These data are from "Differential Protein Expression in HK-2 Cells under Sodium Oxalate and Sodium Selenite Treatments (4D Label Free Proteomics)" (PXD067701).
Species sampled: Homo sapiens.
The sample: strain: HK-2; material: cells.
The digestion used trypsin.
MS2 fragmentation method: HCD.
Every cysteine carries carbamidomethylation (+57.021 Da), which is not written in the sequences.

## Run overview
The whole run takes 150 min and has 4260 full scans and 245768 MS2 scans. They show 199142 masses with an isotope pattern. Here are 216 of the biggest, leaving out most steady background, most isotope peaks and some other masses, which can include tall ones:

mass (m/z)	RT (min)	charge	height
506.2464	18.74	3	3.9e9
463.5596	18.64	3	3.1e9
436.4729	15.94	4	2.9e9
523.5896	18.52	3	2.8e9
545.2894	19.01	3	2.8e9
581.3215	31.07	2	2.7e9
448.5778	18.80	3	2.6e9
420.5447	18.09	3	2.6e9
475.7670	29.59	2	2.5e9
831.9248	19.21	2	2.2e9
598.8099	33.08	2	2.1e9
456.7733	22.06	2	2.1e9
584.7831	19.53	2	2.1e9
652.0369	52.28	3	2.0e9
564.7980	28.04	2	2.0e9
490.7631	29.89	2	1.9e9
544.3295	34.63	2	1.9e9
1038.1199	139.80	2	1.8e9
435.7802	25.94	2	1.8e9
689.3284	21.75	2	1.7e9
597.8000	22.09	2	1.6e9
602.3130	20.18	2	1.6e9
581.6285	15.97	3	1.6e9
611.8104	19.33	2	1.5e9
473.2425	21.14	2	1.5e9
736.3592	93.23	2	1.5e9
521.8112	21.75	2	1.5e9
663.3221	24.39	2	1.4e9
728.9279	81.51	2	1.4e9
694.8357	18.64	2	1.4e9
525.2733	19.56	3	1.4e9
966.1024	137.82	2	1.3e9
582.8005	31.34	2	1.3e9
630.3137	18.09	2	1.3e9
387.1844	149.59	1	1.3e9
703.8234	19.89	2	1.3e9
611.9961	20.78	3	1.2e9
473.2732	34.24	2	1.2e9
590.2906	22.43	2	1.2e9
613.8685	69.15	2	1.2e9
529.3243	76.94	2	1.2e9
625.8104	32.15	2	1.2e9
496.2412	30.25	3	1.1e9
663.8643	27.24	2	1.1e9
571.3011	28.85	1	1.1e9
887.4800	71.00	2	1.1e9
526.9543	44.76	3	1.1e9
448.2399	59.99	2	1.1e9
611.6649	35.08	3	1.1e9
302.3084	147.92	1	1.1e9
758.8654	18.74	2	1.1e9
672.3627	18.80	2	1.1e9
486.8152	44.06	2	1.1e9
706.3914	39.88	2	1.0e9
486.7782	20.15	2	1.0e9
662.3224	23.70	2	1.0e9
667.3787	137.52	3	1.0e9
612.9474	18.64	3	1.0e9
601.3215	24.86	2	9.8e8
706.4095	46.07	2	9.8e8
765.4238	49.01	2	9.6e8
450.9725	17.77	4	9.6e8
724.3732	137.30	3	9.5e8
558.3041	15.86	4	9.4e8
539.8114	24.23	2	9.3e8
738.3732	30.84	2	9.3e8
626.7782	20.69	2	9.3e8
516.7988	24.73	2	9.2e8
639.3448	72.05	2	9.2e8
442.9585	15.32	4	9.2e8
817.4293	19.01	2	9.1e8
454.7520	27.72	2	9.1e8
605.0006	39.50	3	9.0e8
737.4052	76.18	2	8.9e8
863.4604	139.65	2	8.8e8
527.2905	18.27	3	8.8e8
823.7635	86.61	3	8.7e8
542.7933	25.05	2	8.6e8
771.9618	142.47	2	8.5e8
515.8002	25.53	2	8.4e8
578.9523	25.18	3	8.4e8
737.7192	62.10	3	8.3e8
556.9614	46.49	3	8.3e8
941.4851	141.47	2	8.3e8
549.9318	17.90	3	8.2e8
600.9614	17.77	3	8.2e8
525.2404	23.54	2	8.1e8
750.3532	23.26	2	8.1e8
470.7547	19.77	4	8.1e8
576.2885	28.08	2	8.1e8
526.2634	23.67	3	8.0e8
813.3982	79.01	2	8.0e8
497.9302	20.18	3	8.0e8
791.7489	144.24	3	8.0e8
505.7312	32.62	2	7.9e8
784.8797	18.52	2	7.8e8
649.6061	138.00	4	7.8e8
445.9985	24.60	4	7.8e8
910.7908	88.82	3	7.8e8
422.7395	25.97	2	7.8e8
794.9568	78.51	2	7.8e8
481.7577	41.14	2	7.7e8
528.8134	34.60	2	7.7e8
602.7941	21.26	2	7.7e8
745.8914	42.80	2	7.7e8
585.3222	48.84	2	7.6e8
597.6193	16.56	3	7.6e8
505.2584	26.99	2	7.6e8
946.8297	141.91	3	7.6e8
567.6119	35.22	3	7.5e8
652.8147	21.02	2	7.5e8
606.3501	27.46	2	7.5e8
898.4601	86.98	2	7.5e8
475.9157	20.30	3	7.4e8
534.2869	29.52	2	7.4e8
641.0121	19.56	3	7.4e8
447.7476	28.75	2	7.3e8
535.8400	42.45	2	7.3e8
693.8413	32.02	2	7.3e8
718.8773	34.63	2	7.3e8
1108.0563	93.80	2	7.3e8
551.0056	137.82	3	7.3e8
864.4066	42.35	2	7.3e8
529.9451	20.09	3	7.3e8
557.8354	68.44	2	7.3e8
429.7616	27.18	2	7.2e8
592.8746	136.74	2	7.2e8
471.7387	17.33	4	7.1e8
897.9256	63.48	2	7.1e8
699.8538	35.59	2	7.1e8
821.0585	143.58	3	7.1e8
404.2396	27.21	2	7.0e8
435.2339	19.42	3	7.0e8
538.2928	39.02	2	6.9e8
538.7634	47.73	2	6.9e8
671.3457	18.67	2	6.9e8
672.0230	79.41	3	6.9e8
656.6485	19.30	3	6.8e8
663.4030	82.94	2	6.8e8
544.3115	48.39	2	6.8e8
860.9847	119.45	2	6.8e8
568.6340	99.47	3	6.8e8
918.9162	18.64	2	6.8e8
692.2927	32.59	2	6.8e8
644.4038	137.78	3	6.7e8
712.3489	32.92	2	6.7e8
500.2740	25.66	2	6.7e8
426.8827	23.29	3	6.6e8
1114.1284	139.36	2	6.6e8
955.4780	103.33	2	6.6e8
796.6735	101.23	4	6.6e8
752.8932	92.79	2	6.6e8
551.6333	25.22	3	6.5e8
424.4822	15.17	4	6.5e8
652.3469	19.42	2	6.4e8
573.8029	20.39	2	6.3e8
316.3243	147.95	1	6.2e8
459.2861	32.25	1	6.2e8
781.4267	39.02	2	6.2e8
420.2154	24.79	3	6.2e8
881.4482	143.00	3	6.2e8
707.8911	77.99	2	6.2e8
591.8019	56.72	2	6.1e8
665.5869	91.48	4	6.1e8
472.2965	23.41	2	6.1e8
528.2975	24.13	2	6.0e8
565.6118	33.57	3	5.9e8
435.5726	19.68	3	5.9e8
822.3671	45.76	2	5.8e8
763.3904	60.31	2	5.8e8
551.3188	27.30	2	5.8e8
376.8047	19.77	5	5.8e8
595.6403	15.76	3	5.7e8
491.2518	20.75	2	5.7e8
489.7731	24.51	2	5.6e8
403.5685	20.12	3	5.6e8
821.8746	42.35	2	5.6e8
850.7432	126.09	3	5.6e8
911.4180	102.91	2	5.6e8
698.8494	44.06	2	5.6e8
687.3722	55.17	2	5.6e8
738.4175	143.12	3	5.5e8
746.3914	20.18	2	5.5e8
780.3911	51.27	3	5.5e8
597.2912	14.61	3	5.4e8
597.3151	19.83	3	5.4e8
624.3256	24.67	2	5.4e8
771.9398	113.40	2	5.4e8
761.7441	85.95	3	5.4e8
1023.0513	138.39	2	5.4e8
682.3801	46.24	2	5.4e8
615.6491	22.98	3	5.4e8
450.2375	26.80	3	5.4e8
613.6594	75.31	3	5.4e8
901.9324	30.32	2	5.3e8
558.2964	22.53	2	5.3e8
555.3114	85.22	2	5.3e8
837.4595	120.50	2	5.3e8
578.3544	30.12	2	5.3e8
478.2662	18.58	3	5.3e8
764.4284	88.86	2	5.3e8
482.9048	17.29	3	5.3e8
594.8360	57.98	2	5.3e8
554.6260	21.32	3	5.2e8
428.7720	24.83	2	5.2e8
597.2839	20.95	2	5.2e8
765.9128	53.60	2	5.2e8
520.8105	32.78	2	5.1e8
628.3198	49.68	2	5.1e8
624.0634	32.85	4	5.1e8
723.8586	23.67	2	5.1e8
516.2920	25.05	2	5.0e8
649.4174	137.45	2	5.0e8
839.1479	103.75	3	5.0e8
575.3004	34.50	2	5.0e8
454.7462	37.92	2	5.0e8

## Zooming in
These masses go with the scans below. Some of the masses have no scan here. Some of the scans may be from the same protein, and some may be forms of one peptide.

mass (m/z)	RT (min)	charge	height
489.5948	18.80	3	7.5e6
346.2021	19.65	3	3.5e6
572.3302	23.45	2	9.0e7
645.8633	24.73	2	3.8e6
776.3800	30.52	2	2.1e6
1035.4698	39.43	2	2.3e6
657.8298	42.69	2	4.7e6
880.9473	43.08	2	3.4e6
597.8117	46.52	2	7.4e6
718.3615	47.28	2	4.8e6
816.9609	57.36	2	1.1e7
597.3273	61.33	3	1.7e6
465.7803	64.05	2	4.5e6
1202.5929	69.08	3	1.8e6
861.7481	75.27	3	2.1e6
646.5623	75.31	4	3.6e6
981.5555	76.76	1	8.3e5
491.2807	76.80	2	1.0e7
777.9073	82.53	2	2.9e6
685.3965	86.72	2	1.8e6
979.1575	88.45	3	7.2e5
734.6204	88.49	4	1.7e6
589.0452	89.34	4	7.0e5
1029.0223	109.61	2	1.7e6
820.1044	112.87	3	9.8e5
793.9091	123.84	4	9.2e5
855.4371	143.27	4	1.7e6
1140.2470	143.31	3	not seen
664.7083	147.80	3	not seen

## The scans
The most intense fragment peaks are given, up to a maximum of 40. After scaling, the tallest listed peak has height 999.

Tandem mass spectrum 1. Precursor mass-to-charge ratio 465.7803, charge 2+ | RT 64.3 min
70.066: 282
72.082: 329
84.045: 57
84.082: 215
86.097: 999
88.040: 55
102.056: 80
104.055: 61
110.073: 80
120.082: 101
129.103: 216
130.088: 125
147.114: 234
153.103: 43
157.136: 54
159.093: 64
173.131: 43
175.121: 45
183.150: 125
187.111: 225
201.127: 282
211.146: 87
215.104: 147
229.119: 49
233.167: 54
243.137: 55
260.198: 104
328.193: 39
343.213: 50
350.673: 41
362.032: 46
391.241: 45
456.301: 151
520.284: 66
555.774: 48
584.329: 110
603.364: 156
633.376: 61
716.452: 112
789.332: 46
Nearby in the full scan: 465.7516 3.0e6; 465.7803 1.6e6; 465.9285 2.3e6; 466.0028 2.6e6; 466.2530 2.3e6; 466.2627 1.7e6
Interpreted peaks: immonium P 70.066; immonium V 72.082; immonium L/I 86.097; a1 88.040; immonium F 120.082; y1 175.121; a2 187.111; b2 215.104; b3 328.193; y3 343.213; y4 456.301; y5 603.364; y6 716.452
Proposed peptides: {"DVLFIAPR": "almost certain, 98%"}

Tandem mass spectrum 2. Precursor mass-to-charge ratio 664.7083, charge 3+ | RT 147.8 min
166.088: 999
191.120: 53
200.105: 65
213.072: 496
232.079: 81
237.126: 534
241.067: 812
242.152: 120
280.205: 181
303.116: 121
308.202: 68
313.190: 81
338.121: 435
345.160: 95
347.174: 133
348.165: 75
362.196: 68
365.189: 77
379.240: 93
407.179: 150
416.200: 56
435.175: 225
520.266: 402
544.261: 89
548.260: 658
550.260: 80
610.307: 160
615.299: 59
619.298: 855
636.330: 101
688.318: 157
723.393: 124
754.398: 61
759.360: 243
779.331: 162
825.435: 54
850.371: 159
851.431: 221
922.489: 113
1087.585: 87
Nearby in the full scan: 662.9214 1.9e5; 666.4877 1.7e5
Interpreted peaks: b2 232.079; b3 345.160; b6 610.307; y7-NH3 754.398
Proposed peptides: {"ACLPPAAINLLSIAPM(+15.99)APR": "about even, 45%", "none of these": "about even, 55%"}

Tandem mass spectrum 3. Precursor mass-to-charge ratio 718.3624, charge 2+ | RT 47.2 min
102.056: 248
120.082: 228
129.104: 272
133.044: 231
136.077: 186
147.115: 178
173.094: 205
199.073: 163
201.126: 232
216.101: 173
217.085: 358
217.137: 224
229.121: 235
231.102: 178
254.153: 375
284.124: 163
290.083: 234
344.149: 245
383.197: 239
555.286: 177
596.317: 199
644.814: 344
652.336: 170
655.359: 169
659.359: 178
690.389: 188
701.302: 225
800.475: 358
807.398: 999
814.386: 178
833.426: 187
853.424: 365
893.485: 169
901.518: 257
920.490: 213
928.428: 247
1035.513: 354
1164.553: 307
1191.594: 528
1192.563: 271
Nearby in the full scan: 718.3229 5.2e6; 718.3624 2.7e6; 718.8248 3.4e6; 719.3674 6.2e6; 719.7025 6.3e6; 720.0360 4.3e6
Interpreted peaks: immonium E 102.056; immonium F 120.082; y1-H2O 129.104; y1 147.115; b2 173.094; b3-H2O 254.153; int. VED 344.149; b4-H2O 383.197; y7 807.398; y8 920.490; y9 1035.513; y10 1164.553
Proposed peptides: {"ATVEDLPSAFEEK": "almost certain, 99%"}

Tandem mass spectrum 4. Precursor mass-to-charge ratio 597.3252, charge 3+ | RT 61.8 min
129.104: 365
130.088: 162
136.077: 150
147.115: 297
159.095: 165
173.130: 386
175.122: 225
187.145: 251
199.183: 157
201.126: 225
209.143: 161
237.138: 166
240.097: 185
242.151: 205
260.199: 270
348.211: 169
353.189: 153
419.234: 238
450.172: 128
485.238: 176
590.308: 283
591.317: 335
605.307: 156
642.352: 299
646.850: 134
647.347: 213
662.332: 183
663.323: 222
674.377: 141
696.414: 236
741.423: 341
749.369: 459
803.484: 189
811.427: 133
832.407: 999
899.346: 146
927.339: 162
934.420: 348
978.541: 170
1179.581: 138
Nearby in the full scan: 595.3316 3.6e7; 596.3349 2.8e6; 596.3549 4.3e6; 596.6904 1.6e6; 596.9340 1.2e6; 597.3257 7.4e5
Interpreted peaks: immonium W 159.095; y1 175.122; b3-NH3 353.189; y8++ 485.238; y10++ 590.308; precursor-H2O+++ 591.317; y11++ 646.850; y11++ M+1 647.347; b7-H2O 803.484; y7 832.407
Proposed peptides: {"QQLQLPLHPSWEASR": "highly likely, 90%"}

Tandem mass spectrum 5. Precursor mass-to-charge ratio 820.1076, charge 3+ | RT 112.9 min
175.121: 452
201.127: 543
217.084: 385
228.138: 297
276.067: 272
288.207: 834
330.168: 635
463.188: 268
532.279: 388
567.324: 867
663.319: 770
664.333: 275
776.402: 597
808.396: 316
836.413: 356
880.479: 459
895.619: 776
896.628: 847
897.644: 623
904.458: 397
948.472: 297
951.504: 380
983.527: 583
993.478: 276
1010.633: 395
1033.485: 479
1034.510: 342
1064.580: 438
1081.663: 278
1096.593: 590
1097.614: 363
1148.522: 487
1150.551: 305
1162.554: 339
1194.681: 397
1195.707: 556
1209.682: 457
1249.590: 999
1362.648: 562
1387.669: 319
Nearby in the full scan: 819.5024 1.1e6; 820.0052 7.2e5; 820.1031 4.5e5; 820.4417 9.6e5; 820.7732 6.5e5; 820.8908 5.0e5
Interpreted peaks: y1 175.121; y2 288.207; int. LTD 330.168; y4 532.279; y5 663.319; y6 776.402; y7 904.458; b9 983.527; y8 1033.485; b10 1096.593; y9 1148.522; b11 1209.682; y10 1249.590; y11 1362.648
Proposed peptides: {"KPAPAQLNYLLTDEQIMEDLR": "almost certain, 99%"}

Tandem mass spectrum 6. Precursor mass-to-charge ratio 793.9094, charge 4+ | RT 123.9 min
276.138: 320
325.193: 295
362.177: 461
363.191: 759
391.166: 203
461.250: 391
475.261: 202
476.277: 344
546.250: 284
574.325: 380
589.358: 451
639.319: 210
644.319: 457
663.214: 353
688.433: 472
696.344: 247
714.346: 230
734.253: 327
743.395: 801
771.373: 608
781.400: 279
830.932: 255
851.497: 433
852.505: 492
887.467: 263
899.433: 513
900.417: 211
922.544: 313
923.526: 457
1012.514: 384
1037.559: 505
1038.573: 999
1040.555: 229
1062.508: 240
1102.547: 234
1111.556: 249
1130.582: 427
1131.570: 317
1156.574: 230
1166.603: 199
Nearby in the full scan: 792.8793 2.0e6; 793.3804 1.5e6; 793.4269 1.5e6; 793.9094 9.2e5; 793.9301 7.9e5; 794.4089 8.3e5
Interpreted peaks: b6-H2O++ 363.191; b5 644.319; b6 743.395; y13++ 781.400; y14++ 830.932; y15++ 887.467; y8 1062.508; y19++ 1102.547; b10 1111.556
Proposed peptides: {"NRFPEVPEAACQLVSLEGLSLYHNCLR": "highly likely, 90%"}

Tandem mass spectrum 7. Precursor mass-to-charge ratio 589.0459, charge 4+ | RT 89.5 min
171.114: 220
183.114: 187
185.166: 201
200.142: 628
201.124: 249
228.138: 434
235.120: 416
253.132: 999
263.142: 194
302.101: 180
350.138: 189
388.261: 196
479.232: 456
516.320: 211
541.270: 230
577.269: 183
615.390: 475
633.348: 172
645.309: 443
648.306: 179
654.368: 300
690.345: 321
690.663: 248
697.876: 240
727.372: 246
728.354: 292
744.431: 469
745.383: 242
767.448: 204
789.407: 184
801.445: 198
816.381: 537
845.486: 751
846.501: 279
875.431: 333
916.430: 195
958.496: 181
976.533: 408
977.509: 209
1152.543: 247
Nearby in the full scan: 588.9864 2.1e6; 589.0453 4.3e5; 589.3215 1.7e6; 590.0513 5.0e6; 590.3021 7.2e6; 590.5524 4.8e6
Interpreted peaks: y11++ 633.348; y6 654.368; y12++ 697.876; y7 767.448
Proposed peptides: {"QQDMDLDIEFDVHLGIAHTR": "about even, 60%", "none of these": "about even, 40%"}

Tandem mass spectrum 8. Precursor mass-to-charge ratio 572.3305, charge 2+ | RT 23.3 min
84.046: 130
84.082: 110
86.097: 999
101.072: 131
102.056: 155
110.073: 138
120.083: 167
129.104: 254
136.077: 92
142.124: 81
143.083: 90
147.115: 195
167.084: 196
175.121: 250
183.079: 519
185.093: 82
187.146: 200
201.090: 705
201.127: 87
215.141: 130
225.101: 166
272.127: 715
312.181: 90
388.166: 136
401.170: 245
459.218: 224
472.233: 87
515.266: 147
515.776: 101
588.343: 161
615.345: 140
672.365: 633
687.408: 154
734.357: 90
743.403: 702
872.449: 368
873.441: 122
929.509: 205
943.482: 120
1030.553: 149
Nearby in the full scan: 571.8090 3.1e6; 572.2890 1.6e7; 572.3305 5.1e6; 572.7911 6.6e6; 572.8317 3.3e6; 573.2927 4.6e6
Interpreted peaks: immonium E-H2O 84.046; immonium K-NH3 84.082; immonium L/I 86.097; immonium E 102.056; y1-H2O 129.104; y1 147.115; a2 187.146; b2 215.141; y5 588.343; y8 929.509
Proposed peptides: {"TLNLNNEVVK": "less likely, 30%", "LTDEQVALVR": "less likely, 5%", "none of these": "more likely than not, 65%"}

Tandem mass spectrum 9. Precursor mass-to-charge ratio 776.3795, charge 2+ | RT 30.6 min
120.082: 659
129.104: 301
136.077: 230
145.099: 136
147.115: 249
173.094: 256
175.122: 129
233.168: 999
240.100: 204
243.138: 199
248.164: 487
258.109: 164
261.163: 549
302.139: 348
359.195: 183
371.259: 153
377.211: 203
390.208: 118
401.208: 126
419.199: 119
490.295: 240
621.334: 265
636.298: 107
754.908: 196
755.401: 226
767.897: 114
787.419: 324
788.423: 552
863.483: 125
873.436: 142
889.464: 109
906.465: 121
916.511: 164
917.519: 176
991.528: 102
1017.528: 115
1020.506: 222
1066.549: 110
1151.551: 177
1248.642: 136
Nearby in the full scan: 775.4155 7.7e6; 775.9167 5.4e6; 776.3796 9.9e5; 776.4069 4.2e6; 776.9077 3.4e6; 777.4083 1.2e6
Interpreted peaks: immonium F 120.082; y1-H2O 129.104; a2 145.099; y1 147.115; b2 173.094; b3 302.139; b4 401.208; y7 873.436; y8 1020.506; y9 1151.551
Proposed peptides: {"TAEVMFCTLNTHK": "almost certain, 99%"}

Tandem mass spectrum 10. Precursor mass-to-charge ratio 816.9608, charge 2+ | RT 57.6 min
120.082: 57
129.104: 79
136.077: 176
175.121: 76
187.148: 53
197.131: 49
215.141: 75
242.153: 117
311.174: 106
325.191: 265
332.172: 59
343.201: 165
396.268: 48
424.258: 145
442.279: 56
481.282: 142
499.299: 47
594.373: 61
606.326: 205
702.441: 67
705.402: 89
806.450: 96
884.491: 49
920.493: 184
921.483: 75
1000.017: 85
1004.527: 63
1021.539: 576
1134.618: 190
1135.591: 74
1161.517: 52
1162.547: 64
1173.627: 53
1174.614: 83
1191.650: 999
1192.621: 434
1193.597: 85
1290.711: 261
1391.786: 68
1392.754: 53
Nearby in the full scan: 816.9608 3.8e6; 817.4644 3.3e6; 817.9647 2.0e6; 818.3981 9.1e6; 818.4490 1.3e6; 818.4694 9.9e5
Interpreted peaks: y1 175.121; int. LT-CO 187.148; int. LT-H2O 197.131; int. LT 215.141; b3 242.153; b4-H2O 325.191; b4 343.201; b5-H2O 424.258; b6-H2O 481.282; b6 499.299; b7-H2O 594.373; y6 606.326; y7 705.402; y8 806.450; y9 920.493; y10-NH3 1004.527; y10 1021.539; y11 1134.618; y12-H2O 1173.627; y12-NH3 1174.614; y12 1191.650; y13 1290.711; y14 1391.786
Proposed peptides: {"GALTVGITNTVGSSISR": "almost certain, 99%"}

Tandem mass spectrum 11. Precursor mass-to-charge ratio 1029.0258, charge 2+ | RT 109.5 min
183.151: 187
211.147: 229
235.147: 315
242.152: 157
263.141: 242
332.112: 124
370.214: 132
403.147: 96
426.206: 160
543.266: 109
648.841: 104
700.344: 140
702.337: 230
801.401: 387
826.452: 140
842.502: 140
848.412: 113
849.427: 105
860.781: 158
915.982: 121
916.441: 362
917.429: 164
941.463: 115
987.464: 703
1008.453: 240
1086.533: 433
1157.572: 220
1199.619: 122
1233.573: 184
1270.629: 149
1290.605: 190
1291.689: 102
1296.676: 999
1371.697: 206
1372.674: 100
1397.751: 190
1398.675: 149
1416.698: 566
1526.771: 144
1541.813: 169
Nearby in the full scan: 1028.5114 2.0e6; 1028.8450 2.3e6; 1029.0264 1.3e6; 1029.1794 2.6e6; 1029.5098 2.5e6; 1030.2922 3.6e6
Interpreted peaks: b3 332.112; b4 403.147; y8 826.452; y9 941.463; y11 1157.572; y12 1270.629; y13 1371.697; b15-H2O 1398.675; y15 1541.813
Proposed peptides: {"SEDALGLTITDN(+0.98)GAGYAFIK": "highly likely, 85%", "none of these": "less likely, 15%"}

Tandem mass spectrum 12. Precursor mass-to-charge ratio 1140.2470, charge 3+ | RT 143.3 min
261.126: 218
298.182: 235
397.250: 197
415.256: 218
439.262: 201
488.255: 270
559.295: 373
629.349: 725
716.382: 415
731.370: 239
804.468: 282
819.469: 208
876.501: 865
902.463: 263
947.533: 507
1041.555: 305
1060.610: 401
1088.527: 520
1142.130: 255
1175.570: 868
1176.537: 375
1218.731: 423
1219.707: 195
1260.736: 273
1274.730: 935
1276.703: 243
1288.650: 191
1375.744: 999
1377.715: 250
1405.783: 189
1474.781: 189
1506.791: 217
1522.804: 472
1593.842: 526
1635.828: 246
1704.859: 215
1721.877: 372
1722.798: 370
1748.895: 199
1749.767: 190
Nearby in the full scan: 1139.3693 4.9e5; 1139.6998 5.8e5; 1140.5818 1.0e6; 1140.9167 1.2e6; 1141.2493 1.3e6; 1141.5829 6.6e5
Interpreted peaks: b20-NH3++ 1176.537; y12 1405.783
Proposed peptides: {"NHDHEVLLANTFCVEAYLQNLFSLSQLDK": "about even, 60%", "none of these": "about even, 40%"}

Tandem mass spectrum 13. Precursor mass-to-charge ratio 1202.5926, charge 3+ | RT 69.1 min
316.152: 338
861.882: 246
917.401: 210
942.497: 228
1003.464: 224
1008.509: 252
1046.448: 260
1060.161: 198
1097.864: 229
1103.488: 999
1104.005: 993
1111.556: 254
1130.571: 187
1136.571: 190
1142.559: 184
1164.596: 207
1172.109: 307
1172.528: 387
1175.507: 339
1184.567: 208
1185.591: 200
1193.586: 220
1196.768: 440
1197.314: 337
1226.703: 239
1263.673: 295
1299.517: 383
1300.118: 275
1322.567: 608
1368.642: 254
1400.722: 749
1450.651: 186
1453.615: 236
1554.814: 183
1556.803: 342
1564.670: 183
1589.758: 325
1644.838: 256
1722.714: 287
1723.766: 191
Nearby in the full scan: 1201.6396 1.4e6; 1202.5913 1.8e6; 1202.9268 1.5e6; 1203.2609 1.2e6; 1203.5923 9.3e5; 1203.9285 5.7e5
Interpreted peaks: b3 316.152; y14++ 861.882; y7 917.401; b19++ 942.497; b10 1008.509; y8 1046.448; y19++ 1103.488; b12 1164.596; b13 1263.673; y10 1322.567; b14 1400.722; y11 1450.651; y12 1564.670
Proposed peptides: {"TVDLGLTGNHGVVHPSLADSANKFEENTYCFGR": "highly likely, 90%"}

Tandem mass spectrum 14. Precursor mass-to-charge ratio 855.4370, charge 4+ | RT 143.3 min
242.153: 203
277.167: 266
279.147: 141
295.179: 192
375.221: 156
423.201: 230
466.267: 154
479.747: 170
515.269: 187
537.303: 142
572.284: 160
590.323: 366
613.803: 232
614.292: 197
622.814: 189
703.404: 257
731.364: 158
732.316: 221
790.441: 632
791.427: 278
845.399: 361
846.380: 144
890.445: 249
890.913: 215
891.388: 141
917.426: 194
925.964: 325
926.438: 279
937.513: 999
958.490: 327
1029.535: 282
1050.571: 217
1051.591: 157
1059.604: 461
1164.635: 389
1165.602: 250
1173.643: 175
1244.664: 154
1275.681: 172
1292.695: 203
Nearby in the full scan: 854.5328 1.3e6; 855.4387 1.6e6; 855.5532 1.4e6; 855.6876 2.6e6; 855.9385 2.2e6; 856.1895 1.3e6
Interpreted peaks: int. LQ 242.153; y3 375.221; b7++ 423.201; b8++ 479.747; b9++ 515.269; b10++ 572.284; y5 590.323; b11-H2O++ 613.803; b11-NH3++ 614.292; b11++ 622.814; y6 703.404; b6 732.316; y7 790.441; b7 845.399; b16-NH3++ 917.426; y8 937.513; b8 958.490; b9 1029.535; y9 1050.571; y10 1164.635; y11-NH3 1275.681; y11 1292.695
Proposed peptides: {"NHDHEVLLANTFCVEAYLQNLFSLSQLDK": "almost certain, 99%"}

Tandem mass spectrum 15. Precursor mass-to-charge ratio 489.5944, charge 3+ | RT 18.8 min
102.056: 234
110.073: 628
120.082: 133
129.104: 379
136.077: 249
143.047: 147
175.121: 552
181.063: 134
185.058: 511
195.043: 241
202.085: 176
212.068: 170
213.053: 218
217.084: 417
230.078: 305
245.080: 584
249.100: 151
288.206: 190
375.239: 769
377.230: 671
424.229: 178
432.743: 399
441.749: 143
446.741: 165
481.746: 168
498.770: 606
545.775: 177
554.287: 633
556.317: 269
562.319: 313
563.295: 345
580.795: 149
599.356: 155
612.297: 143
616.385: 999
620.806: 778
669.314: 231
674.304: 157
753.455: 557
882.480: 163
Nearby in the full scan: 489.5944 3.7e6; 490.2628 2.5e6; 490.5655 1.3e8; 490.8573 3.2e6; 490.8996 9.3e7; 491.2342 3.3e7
Interpreted peaks: immonium E 102.056; y1-H2O 129.104; a2 217.084; b2 245.080; y5 556.317; y11++ 562.319
Proposed peptides: {"DEVPDGAVKPPTNK": "about even, 55%", "none of these": "about even, 45%"}

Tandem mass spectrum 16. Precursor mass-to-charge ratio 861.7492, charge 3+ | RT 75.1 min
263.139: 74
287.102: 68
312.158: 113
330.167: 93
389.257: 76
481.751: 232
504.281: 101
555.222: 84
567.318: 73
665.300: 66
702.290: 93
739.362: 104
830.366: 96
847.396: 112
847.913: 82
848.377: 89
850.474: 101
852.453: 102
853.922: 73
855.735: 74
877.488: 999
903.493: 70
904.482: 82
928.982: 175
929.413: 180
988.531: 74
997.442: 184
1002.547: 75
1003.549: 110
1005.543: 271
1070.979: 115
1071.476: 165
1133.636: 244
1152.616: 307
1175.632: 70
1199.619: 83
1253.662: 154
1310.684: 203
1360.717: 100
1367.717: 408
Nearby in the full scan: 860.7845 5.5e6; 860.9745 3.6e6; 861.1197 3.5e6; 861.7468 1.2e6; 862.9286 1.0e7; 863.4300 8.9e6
Interpreted peaks: b3-H2O 312.158; b3 330.167; y7++ 481.751; y13++ 847.396; precursor-H2O+++ 855.735; y15++ 997.442; y16++ 1070.979; y16++ M+1 1071.476
Proposed peptides: {"ESILFHYTDWVDDQRPENYR": "highly likely, 90%"}

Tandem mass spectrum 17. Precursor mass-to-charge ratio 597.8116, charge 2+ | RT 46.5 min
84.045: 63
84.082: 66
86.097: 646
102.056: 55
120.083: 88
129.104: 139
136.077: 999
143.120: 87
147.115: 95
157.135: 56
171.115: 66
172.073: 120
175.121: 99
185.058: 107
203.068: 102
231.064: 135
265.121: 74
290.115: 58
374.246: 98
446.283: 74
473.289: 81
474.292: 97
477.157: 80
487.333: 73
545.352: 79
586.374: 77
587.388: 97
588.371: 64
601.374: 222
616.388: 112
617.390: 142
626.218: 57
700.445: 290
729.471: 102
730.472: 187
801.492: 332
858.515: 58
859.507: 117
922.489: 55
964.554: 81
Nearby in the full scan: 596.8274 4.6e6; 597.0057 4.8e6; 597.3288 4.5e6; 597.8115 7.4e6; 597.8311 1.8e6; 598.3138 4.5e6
Interpreted peaks: immonium K-NH3 84.082; immonium L/I 86.097; y1-H2O 129.104; immonium Y 136.077; int. LG-CO 143.120; y1 147.115; int. LG 171.115; a2 203.068; b2 231.064; int. YT 265.121; y4 374.246; y5 487.333; y6 601.374; y7 700.445; y8 801.492; y9 964.554
Proposed peptides: {"DDYTVNLGGLK": "almost certain, 99%"}

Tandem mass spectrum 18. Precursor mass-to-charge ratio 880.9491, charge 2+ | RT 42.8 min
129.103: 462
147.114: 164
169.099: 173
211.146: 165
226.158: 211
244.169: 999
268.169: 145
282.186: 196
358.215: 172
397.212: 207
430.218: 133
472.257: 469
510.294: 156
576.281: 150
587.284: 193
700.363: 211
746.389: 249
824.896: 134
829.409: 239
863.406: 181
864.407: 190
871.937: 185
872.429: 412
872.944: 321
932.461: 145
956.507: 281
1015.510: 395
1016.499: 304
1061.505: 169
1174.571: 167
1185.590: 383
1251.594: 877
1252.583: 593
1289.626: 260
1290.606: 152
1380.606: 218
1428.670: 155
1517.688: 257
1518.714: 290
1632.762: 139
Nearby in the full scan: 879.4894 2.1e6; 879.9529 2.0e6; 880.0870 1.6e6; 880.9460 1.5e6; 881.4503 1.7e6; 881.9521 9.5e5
Interpreted peaks: y1-H2O 129.103; y1 147.114; b2-NH3 169.099; y2-H2O 226.158; y2 244.169; y3 358.215; b4-NH3 430.218; y4 472.257; b5 576.281; y5 587.284; y6 700.363; b7 746.389; y7 829.409; precursor-H2O++ 871.937; precursor-NH3++ 872.429; b8 932.461; y8 1015.510; b9 1061.505; b10 1174.571; y10 1185.590; b11 1289.626; y12 1428.670; b13 1517.688; y14 1632.762
Proposed peptides: {"KGFNEGLWEIDNNPK": "almost certain, 99%"}

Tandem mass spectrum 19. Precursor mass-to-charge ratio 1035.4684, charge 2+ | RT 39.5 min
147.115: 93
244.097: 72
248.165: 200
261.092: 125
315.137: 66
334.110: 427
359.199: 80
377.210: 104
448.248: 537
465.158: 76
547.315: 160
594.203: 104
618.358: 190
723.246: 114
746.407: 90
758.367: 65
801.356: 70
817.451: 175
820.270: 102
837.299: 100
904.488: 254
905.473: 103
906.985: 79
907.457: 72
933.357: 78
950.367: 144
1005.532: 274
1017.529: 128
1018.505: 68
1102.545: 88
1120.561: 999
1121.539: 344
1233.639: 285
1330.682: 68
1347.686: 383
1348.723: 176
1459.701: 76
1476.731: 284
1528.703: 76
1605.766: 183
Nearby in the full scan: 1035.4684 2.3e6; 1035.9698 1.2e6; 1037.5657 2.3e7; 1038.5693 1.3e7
Interpreted peaks: y1 147.115; int. EN 244.097; y2 248.165; int. ME 261.092; b3 334.110; y3-H2O 359.199; y3 377.210; y4 448.248; b4 465.158; y5 547.315; b5 594.203; y6 618.358; b6 723.246; y7 746.407; y8 817.451; b7-NH3 820.270; b7 837.299; y9 904.488; b8-NH3 933.357; b8 950.367; y10 1005.532; y11-H2O 1102.545; y11 1120.561; y12 1233.639; y13-NH3 1330.682; y13 1347.686; y14-NH3 1459.701; y14 1476.731; y15 1605.766
Proposed peptides: {"SDMMEENIDTSAQAVAETK": "almost certain, 99%"}

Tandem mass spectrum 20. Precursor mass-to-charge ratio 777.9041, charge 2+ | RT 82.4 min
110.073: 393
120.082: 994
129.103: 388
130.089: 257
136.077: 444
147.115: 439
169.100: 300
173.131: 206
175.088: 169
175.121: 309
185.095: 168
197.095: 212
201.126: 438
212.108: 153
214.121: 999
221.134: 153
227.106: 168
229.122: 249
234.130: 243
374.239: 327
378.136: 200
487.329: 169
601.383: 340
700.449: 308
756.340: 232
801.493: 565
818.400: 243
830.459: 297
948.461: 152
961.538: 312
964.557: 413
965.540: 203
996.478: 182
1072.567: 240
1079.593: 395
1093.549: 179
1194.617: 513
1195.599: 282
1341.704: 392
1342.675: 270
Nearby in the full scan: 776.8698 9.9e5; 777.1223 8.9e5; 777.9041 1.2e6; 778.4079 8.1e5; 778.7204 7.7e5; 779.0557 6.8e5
Against scan 17, the neutral mass is about 360.18 Da heavier. Shared peaks include scan 17's y1, y4, y5, y6, y7, y8 and y9.
Interpreted peaks: immonium F 120.082; y1-H2O 129.103; y1-NH3 130.089; immonium Y 136.077; y1 147.115; int. TV-CO 173.131; b2-NH3 197.095; int. TV 201.126; b2 214.121; y4 374.239; int. FDD 378.136; y5 487.329; y6 601.383; y7 700.449; y8 801.493; y9 964.557; y10 1079.593; y11 1194.617
Proposed peptides: {"VNFDDYTVNLGGLK": "almost certain, 99%"}

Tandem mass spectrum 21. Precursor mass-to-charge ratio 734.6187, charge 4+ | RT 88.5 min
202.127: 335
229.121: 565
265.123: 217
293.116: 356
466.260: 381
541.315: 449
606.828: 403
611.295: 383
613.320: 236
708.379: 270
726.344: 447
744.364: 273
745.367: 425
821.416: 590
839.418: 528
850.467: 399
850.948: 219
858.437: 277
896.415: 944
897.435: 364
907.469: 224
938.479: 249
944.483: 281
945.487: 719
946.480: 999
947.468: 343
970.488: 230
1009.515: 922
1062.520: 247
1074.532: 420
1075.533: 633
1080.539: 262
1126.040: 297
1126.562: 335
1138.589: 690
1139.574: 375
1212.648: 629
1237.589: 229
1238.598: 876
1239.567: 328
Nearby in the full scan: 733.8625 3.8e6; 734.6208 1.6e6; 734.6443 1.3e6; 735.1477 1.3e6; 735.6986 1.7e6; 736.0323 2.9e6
Interpreted peaks: y4 466.260; y5 613.320; y8 970.488; y20++ 1126.040
Proposed peptides: {"GSALGDLAPSRPPSFSPCPAEDLFPGHR": "about even, 60%", "none of these": "about even, 40%"}

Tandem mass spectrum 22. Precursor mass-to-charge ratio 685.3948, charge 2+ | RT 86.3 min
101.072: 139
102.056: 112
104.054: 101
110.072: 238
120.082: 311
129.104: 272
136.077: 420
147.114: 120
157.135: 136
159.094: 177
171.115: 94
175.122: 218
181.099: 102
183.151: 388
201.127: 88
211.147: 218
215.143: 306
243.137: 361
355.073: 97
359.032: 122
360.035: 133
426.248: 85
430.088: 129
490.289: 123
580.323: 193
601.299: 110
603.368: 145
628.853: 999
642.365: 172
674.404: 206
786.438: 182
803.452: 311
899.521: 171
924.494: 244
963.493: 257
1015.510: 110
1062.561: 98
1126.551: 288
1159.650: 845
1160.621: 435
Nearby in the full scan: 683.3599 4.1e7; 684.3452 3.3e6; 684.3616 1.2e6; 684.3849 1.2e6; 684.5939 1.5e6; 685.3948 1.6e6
Interpreted peaks: immonium Q 101.072; immonium Y 136.077; y1 175.122; a2 183.151; b2 211.147; y9++ 580.323; y10++ 628.853; y6 786.438; y7 899.521; y9 1159.650
Proposed peptides: {"LPPYICQLPLR": "almost certain, 99%"}

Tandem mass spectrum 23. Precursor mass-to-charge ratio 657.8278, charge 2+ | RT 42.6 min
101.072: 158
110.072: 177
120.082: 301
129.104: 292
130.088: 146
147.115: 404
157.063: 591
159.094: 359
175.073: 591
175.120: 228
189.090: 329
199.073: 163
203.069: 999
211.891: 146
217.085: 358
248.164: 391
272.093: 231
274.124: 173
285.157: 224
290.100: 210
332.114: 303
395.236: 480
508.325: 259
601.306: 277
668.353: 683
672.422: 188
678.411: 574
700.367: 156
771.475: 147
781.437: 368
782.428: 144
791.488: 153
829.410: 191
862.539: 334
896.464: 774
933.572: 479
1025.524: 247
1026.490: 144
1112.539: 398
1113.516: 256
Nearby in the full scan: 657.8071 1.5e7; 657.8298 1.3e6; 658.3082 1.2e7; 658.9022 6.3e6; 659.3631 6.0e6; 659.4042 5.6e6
Relative to scan 18, the neutral mass is about 446.24 Da lighter. Recurring here: that scan's y1, y6 and y7.
Interpreted peaks: y1-H2O 129.104; y1-NH3 130.088; y1 147.115; immonium W 159.094; y6 700.367; y7 829.410
Proposed peptides: {"EGLWEIDNNPK": "about even, 55%", "none of these": "about even, 45%"}

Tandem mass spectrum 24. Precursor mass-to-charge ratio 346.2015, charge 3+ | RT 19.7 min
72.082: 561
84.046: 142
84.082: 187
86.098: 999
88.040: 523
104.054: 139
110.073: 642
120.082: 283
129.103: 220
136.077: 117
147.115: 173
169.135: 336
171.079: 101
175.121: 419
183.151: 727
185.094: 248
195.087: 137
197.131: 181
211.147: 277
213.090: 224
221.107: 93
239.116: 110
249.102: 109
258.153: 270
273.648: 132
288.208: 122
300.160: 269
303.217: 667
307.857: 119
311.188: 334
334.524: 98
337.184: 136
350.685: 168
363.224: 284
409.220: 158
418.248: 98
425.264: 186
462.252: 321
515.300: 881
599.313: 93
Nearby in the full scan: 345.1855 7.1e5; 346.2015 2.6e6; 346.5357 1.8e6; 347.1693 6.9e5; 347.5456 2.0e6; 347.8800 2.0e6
Interpreted peaks: immonium V 72.082; immonium K-NH3 84.082; immonium L/I 86.098; a1 88.040; int. PV-CO 169.135; y1 175.121; int. PI-CO 183.151; a2 185.094; int. PV 197.131; int. PI 211.147; b2 213.090; y4++ 258.153; y2 303.217; y8+++ 307.857; y6++ 363.224; y3 418.248; y4 515.300
Proposed peptides: {"DPVPIPDKR": "almost certain, 99%"}

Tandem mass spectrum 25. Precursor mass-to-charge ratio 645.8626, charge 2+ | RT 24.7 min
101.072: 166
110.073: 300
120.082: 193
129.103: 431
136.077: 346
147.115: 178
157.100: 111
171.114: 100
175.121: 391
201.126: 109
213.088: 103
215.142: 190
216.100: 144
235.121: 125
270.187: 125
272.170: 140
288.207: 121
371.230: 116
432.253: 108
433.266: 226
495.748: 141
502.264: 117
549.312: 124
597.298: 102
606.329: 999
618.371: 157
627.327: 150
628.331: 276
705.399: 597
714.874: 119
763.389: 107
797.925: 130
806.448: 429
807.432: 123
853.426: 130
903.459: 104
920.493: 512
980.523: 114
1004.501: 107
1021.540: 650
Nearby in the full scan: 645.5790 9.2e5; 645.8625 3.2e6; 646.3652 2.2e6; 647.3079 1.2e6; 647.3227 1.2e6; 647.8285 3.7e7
Against scan 10, the neutral mass is about 342.20 Da lighter. Recurring here: that scan's y1, y6, y7, y8, y9 and y10. Moved by the same mass: scan 10's b6 to 157.100 (b2 here).
Interpreted peaks: a2 129.103; b2 157.100; int. GI 171.114; y1 175.121; int. TV 201.126; int. IT 215.142; int. TN 216.100; b3 270.187; b4 371.230; y10-H2O++ 502.264; y5 549.312; y6 606.329; y7 705.399; y8 806.448; y9-NH3 903.459; y9 920.493; y10 1021.540
Proposed peptides: {"VGITNTVGSSISR": "almost certain, 99%"}

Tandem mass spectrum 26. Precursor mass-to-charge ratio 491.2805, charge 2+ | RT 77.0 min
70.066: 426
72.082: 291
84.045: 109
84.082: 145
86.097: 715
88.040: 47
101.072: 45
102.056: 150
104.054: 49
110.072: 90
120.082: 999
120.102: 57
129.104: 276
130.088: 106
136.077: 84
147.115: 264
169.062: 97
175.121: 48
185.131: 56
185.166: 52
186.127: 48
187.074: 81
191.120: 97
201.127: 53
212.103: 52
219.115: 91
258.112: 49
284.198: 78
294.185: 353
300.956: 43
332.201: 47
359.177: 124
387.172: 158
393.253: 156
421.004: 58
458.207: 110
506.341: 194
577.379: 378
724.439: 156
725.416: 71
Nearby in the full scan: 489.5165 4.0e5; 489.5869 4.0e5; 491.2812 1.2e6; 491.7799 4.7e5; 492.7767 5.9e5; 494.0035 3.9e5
Interpreted peaks: immonium V 72.082; immonium E-H2O 84.045; immonium K-NH3 84.082; immonium L/I 86.097; a1 102.056; immonium F 120.082; y1-H2O 129.104; y1-NH3 130.088; y1 147.115; b2-H2O 169.062; int. AL 185.131; b2 187.074; int. AF-CO 191.120; int. AF 219.115; b3 258.112; int. ALV 284.198; y2 294.185; int. FAL 332.201; b4-H2O 387.172; y3 393.253; b5-H2O 458.207; y4 506.341; y5 577.379
Proposed peptides: {"EGAFALVFK": "almost certain, 99%"}

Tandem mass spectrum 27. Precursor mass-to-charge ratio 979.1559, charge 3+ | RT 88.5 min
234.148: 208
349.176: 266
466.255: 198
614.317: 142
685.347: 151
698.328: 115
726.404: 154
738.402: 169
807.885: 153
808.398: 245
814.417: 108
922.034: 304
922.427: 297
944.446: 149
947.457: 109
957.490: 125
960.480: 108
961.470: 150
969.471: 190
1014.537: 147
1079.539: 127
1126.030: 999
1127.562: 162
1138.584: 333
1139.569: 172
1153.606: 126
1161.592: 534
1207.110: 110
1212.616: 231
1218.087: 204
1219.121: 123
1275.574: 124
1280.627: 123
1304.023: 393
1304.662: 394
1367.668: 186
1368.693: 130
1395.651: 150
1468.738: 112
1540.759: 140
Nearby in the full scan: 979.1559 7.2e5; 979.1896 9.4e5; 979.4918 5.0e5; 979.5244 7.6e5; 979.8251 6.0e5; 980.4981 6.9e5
Interpreted peaks: y4 466.255; b7 614.317; b8 685.347; y12++ 698.328; y6 726.404; y20++ 1126.030; y10 1138.584; y22++ 1218.087; y12 1395.651; b16 1540.759
Proposed peptides: {"GSALGDLAPSRPPSFSPCPAEDLFPGHR": "highly likely, 90%"}

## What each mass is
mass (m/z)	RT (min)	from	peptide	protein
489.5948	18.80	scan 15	DEVPDGAVKPPTNK (uncertain)	PSIP1, if the peptide is right
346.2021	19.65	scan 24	DPVPIPDKR	SUDS3
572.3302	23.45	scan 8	TLNLNNEVVK (only a guess)	SRFBP1, if the peptide is right
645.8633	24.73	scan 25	VGITNTVGSSISR	GFPT1
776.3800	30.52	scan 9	TAEVMFCTLNTHK	GIPC1
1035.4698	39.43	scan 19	SDMMEENIDTSAQAVAETK	HMGN5
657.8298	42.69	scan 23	EGLWEIDNNPK (uncertain)	PSIP1, if the peptide is right
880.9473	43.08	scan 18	KGFNEGLWEIDNNPK	PSIP1
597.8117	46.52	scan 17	DDYTVNLGGLK	GFPT1
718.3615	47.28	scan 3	ATVEDLPSAFEEK	GIPC1
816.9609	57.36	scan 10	GALTVGITNTVGSSISR	GFPT1
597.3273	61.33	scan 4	QQLQLPLHPSWEASR	SRFBP1
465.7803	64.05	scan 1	DVLFIAPR	NCSTN
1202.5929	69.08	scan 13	TVDLGLTGNHGVVHPSLADSANKFEENTYCFGR	ACAD9
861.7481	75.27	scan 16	ESILFHYTDWVDDQRPENYR	BCHE
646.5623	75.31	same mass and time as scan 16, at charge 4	ESILFHYTDWVDDQRPENYR	BCHE
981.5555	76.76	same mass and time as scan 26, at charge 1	EGAFALVFK	GFPT1 (or a close relative)
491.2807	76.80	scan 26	EGAFALVFK	GFPT1 (or a close relative)
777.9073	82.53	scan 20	VNFDDYTVNLGGLK	GFPT1
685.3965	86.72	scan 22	LPPYICQLPLR	LRCH4
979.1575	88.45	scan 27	GSALGDLAPSRPPSFSPCPAEDLFPGHR	LRCH4
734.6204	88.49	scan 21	GSALGDLAPSRPPSFSPCPAEDLFPGHR (uncertain)	LRCH4, if the peptide is right
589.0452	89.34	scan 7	QQDMDLDIEFDVHLGIAHTR (uncertain)	GFPT1, if the peptide is right
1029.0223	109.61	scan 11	SEDALGLTITDN(+0.98)GAGYAFIK	GIPC1
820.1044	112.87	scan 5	KPAPAQLNYLLTDEQIMEDLR	SUDS3
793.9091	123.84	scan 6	NRFPEVPEAACQLVSLEGLSLYHNCLR	LRCH4
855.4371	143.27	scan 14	NHDHEVLLANTFCVEAYLQNLFSLSQLDK	ACAD9
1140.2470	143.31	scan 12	NHDHEVLLANTFCVEAYLQNLFSLSQLDK (uncertain)	ACAD9, if the peptide is right
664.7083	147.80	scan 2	ACLPPAAINLLSIAPM(+15.99)APR (only a guess)	PSEN1, if the peptide is right

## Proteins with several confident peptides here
- Scans 3, 9 and 11: 3 peptides of PDZ domain-containing protein GIPC1 (GIPC1, O14908). These scans cover residues 94-106, 139-158 and 251-263 of its 333 residues.
- Scans 5 and 24: 2 peptides of Sin3 histone deacetylase corepressor complex component SDS3 (SUDS3, Q9H7L9). These scans cover residues 191-199 and 201-221 of its 328 residues.
- Scans 6, 22 and 27: 3 peptides of Leucine-rich repeat and calponin homology domain-containing protein 4 (LRCH4, O75427). These scans cover residues 78-104, 129-139 and 266-293 of its 683 residues. Scan 21 may belong here too.
- Scans 10, 17, 20, 25 and 26: 5 peptides of Glutamine--fructose-6-phosphate aminotransferase [isomerizing] 1 (GFPT1, Q06210). These scans cover residues 182-190, 362-375 and 458-474 of its 699 residues. 1 of the peptides could also come from a close relative. Scan 7 may belong here too.
- Scans 13 and 14: 2 peptides of Complex I assembly factor ACAD9, mitochondrial (ACAD9, Q9H845). These scans cover residues 478-510 and 560-588 of its 621 residues. Scan 12 may belong here too.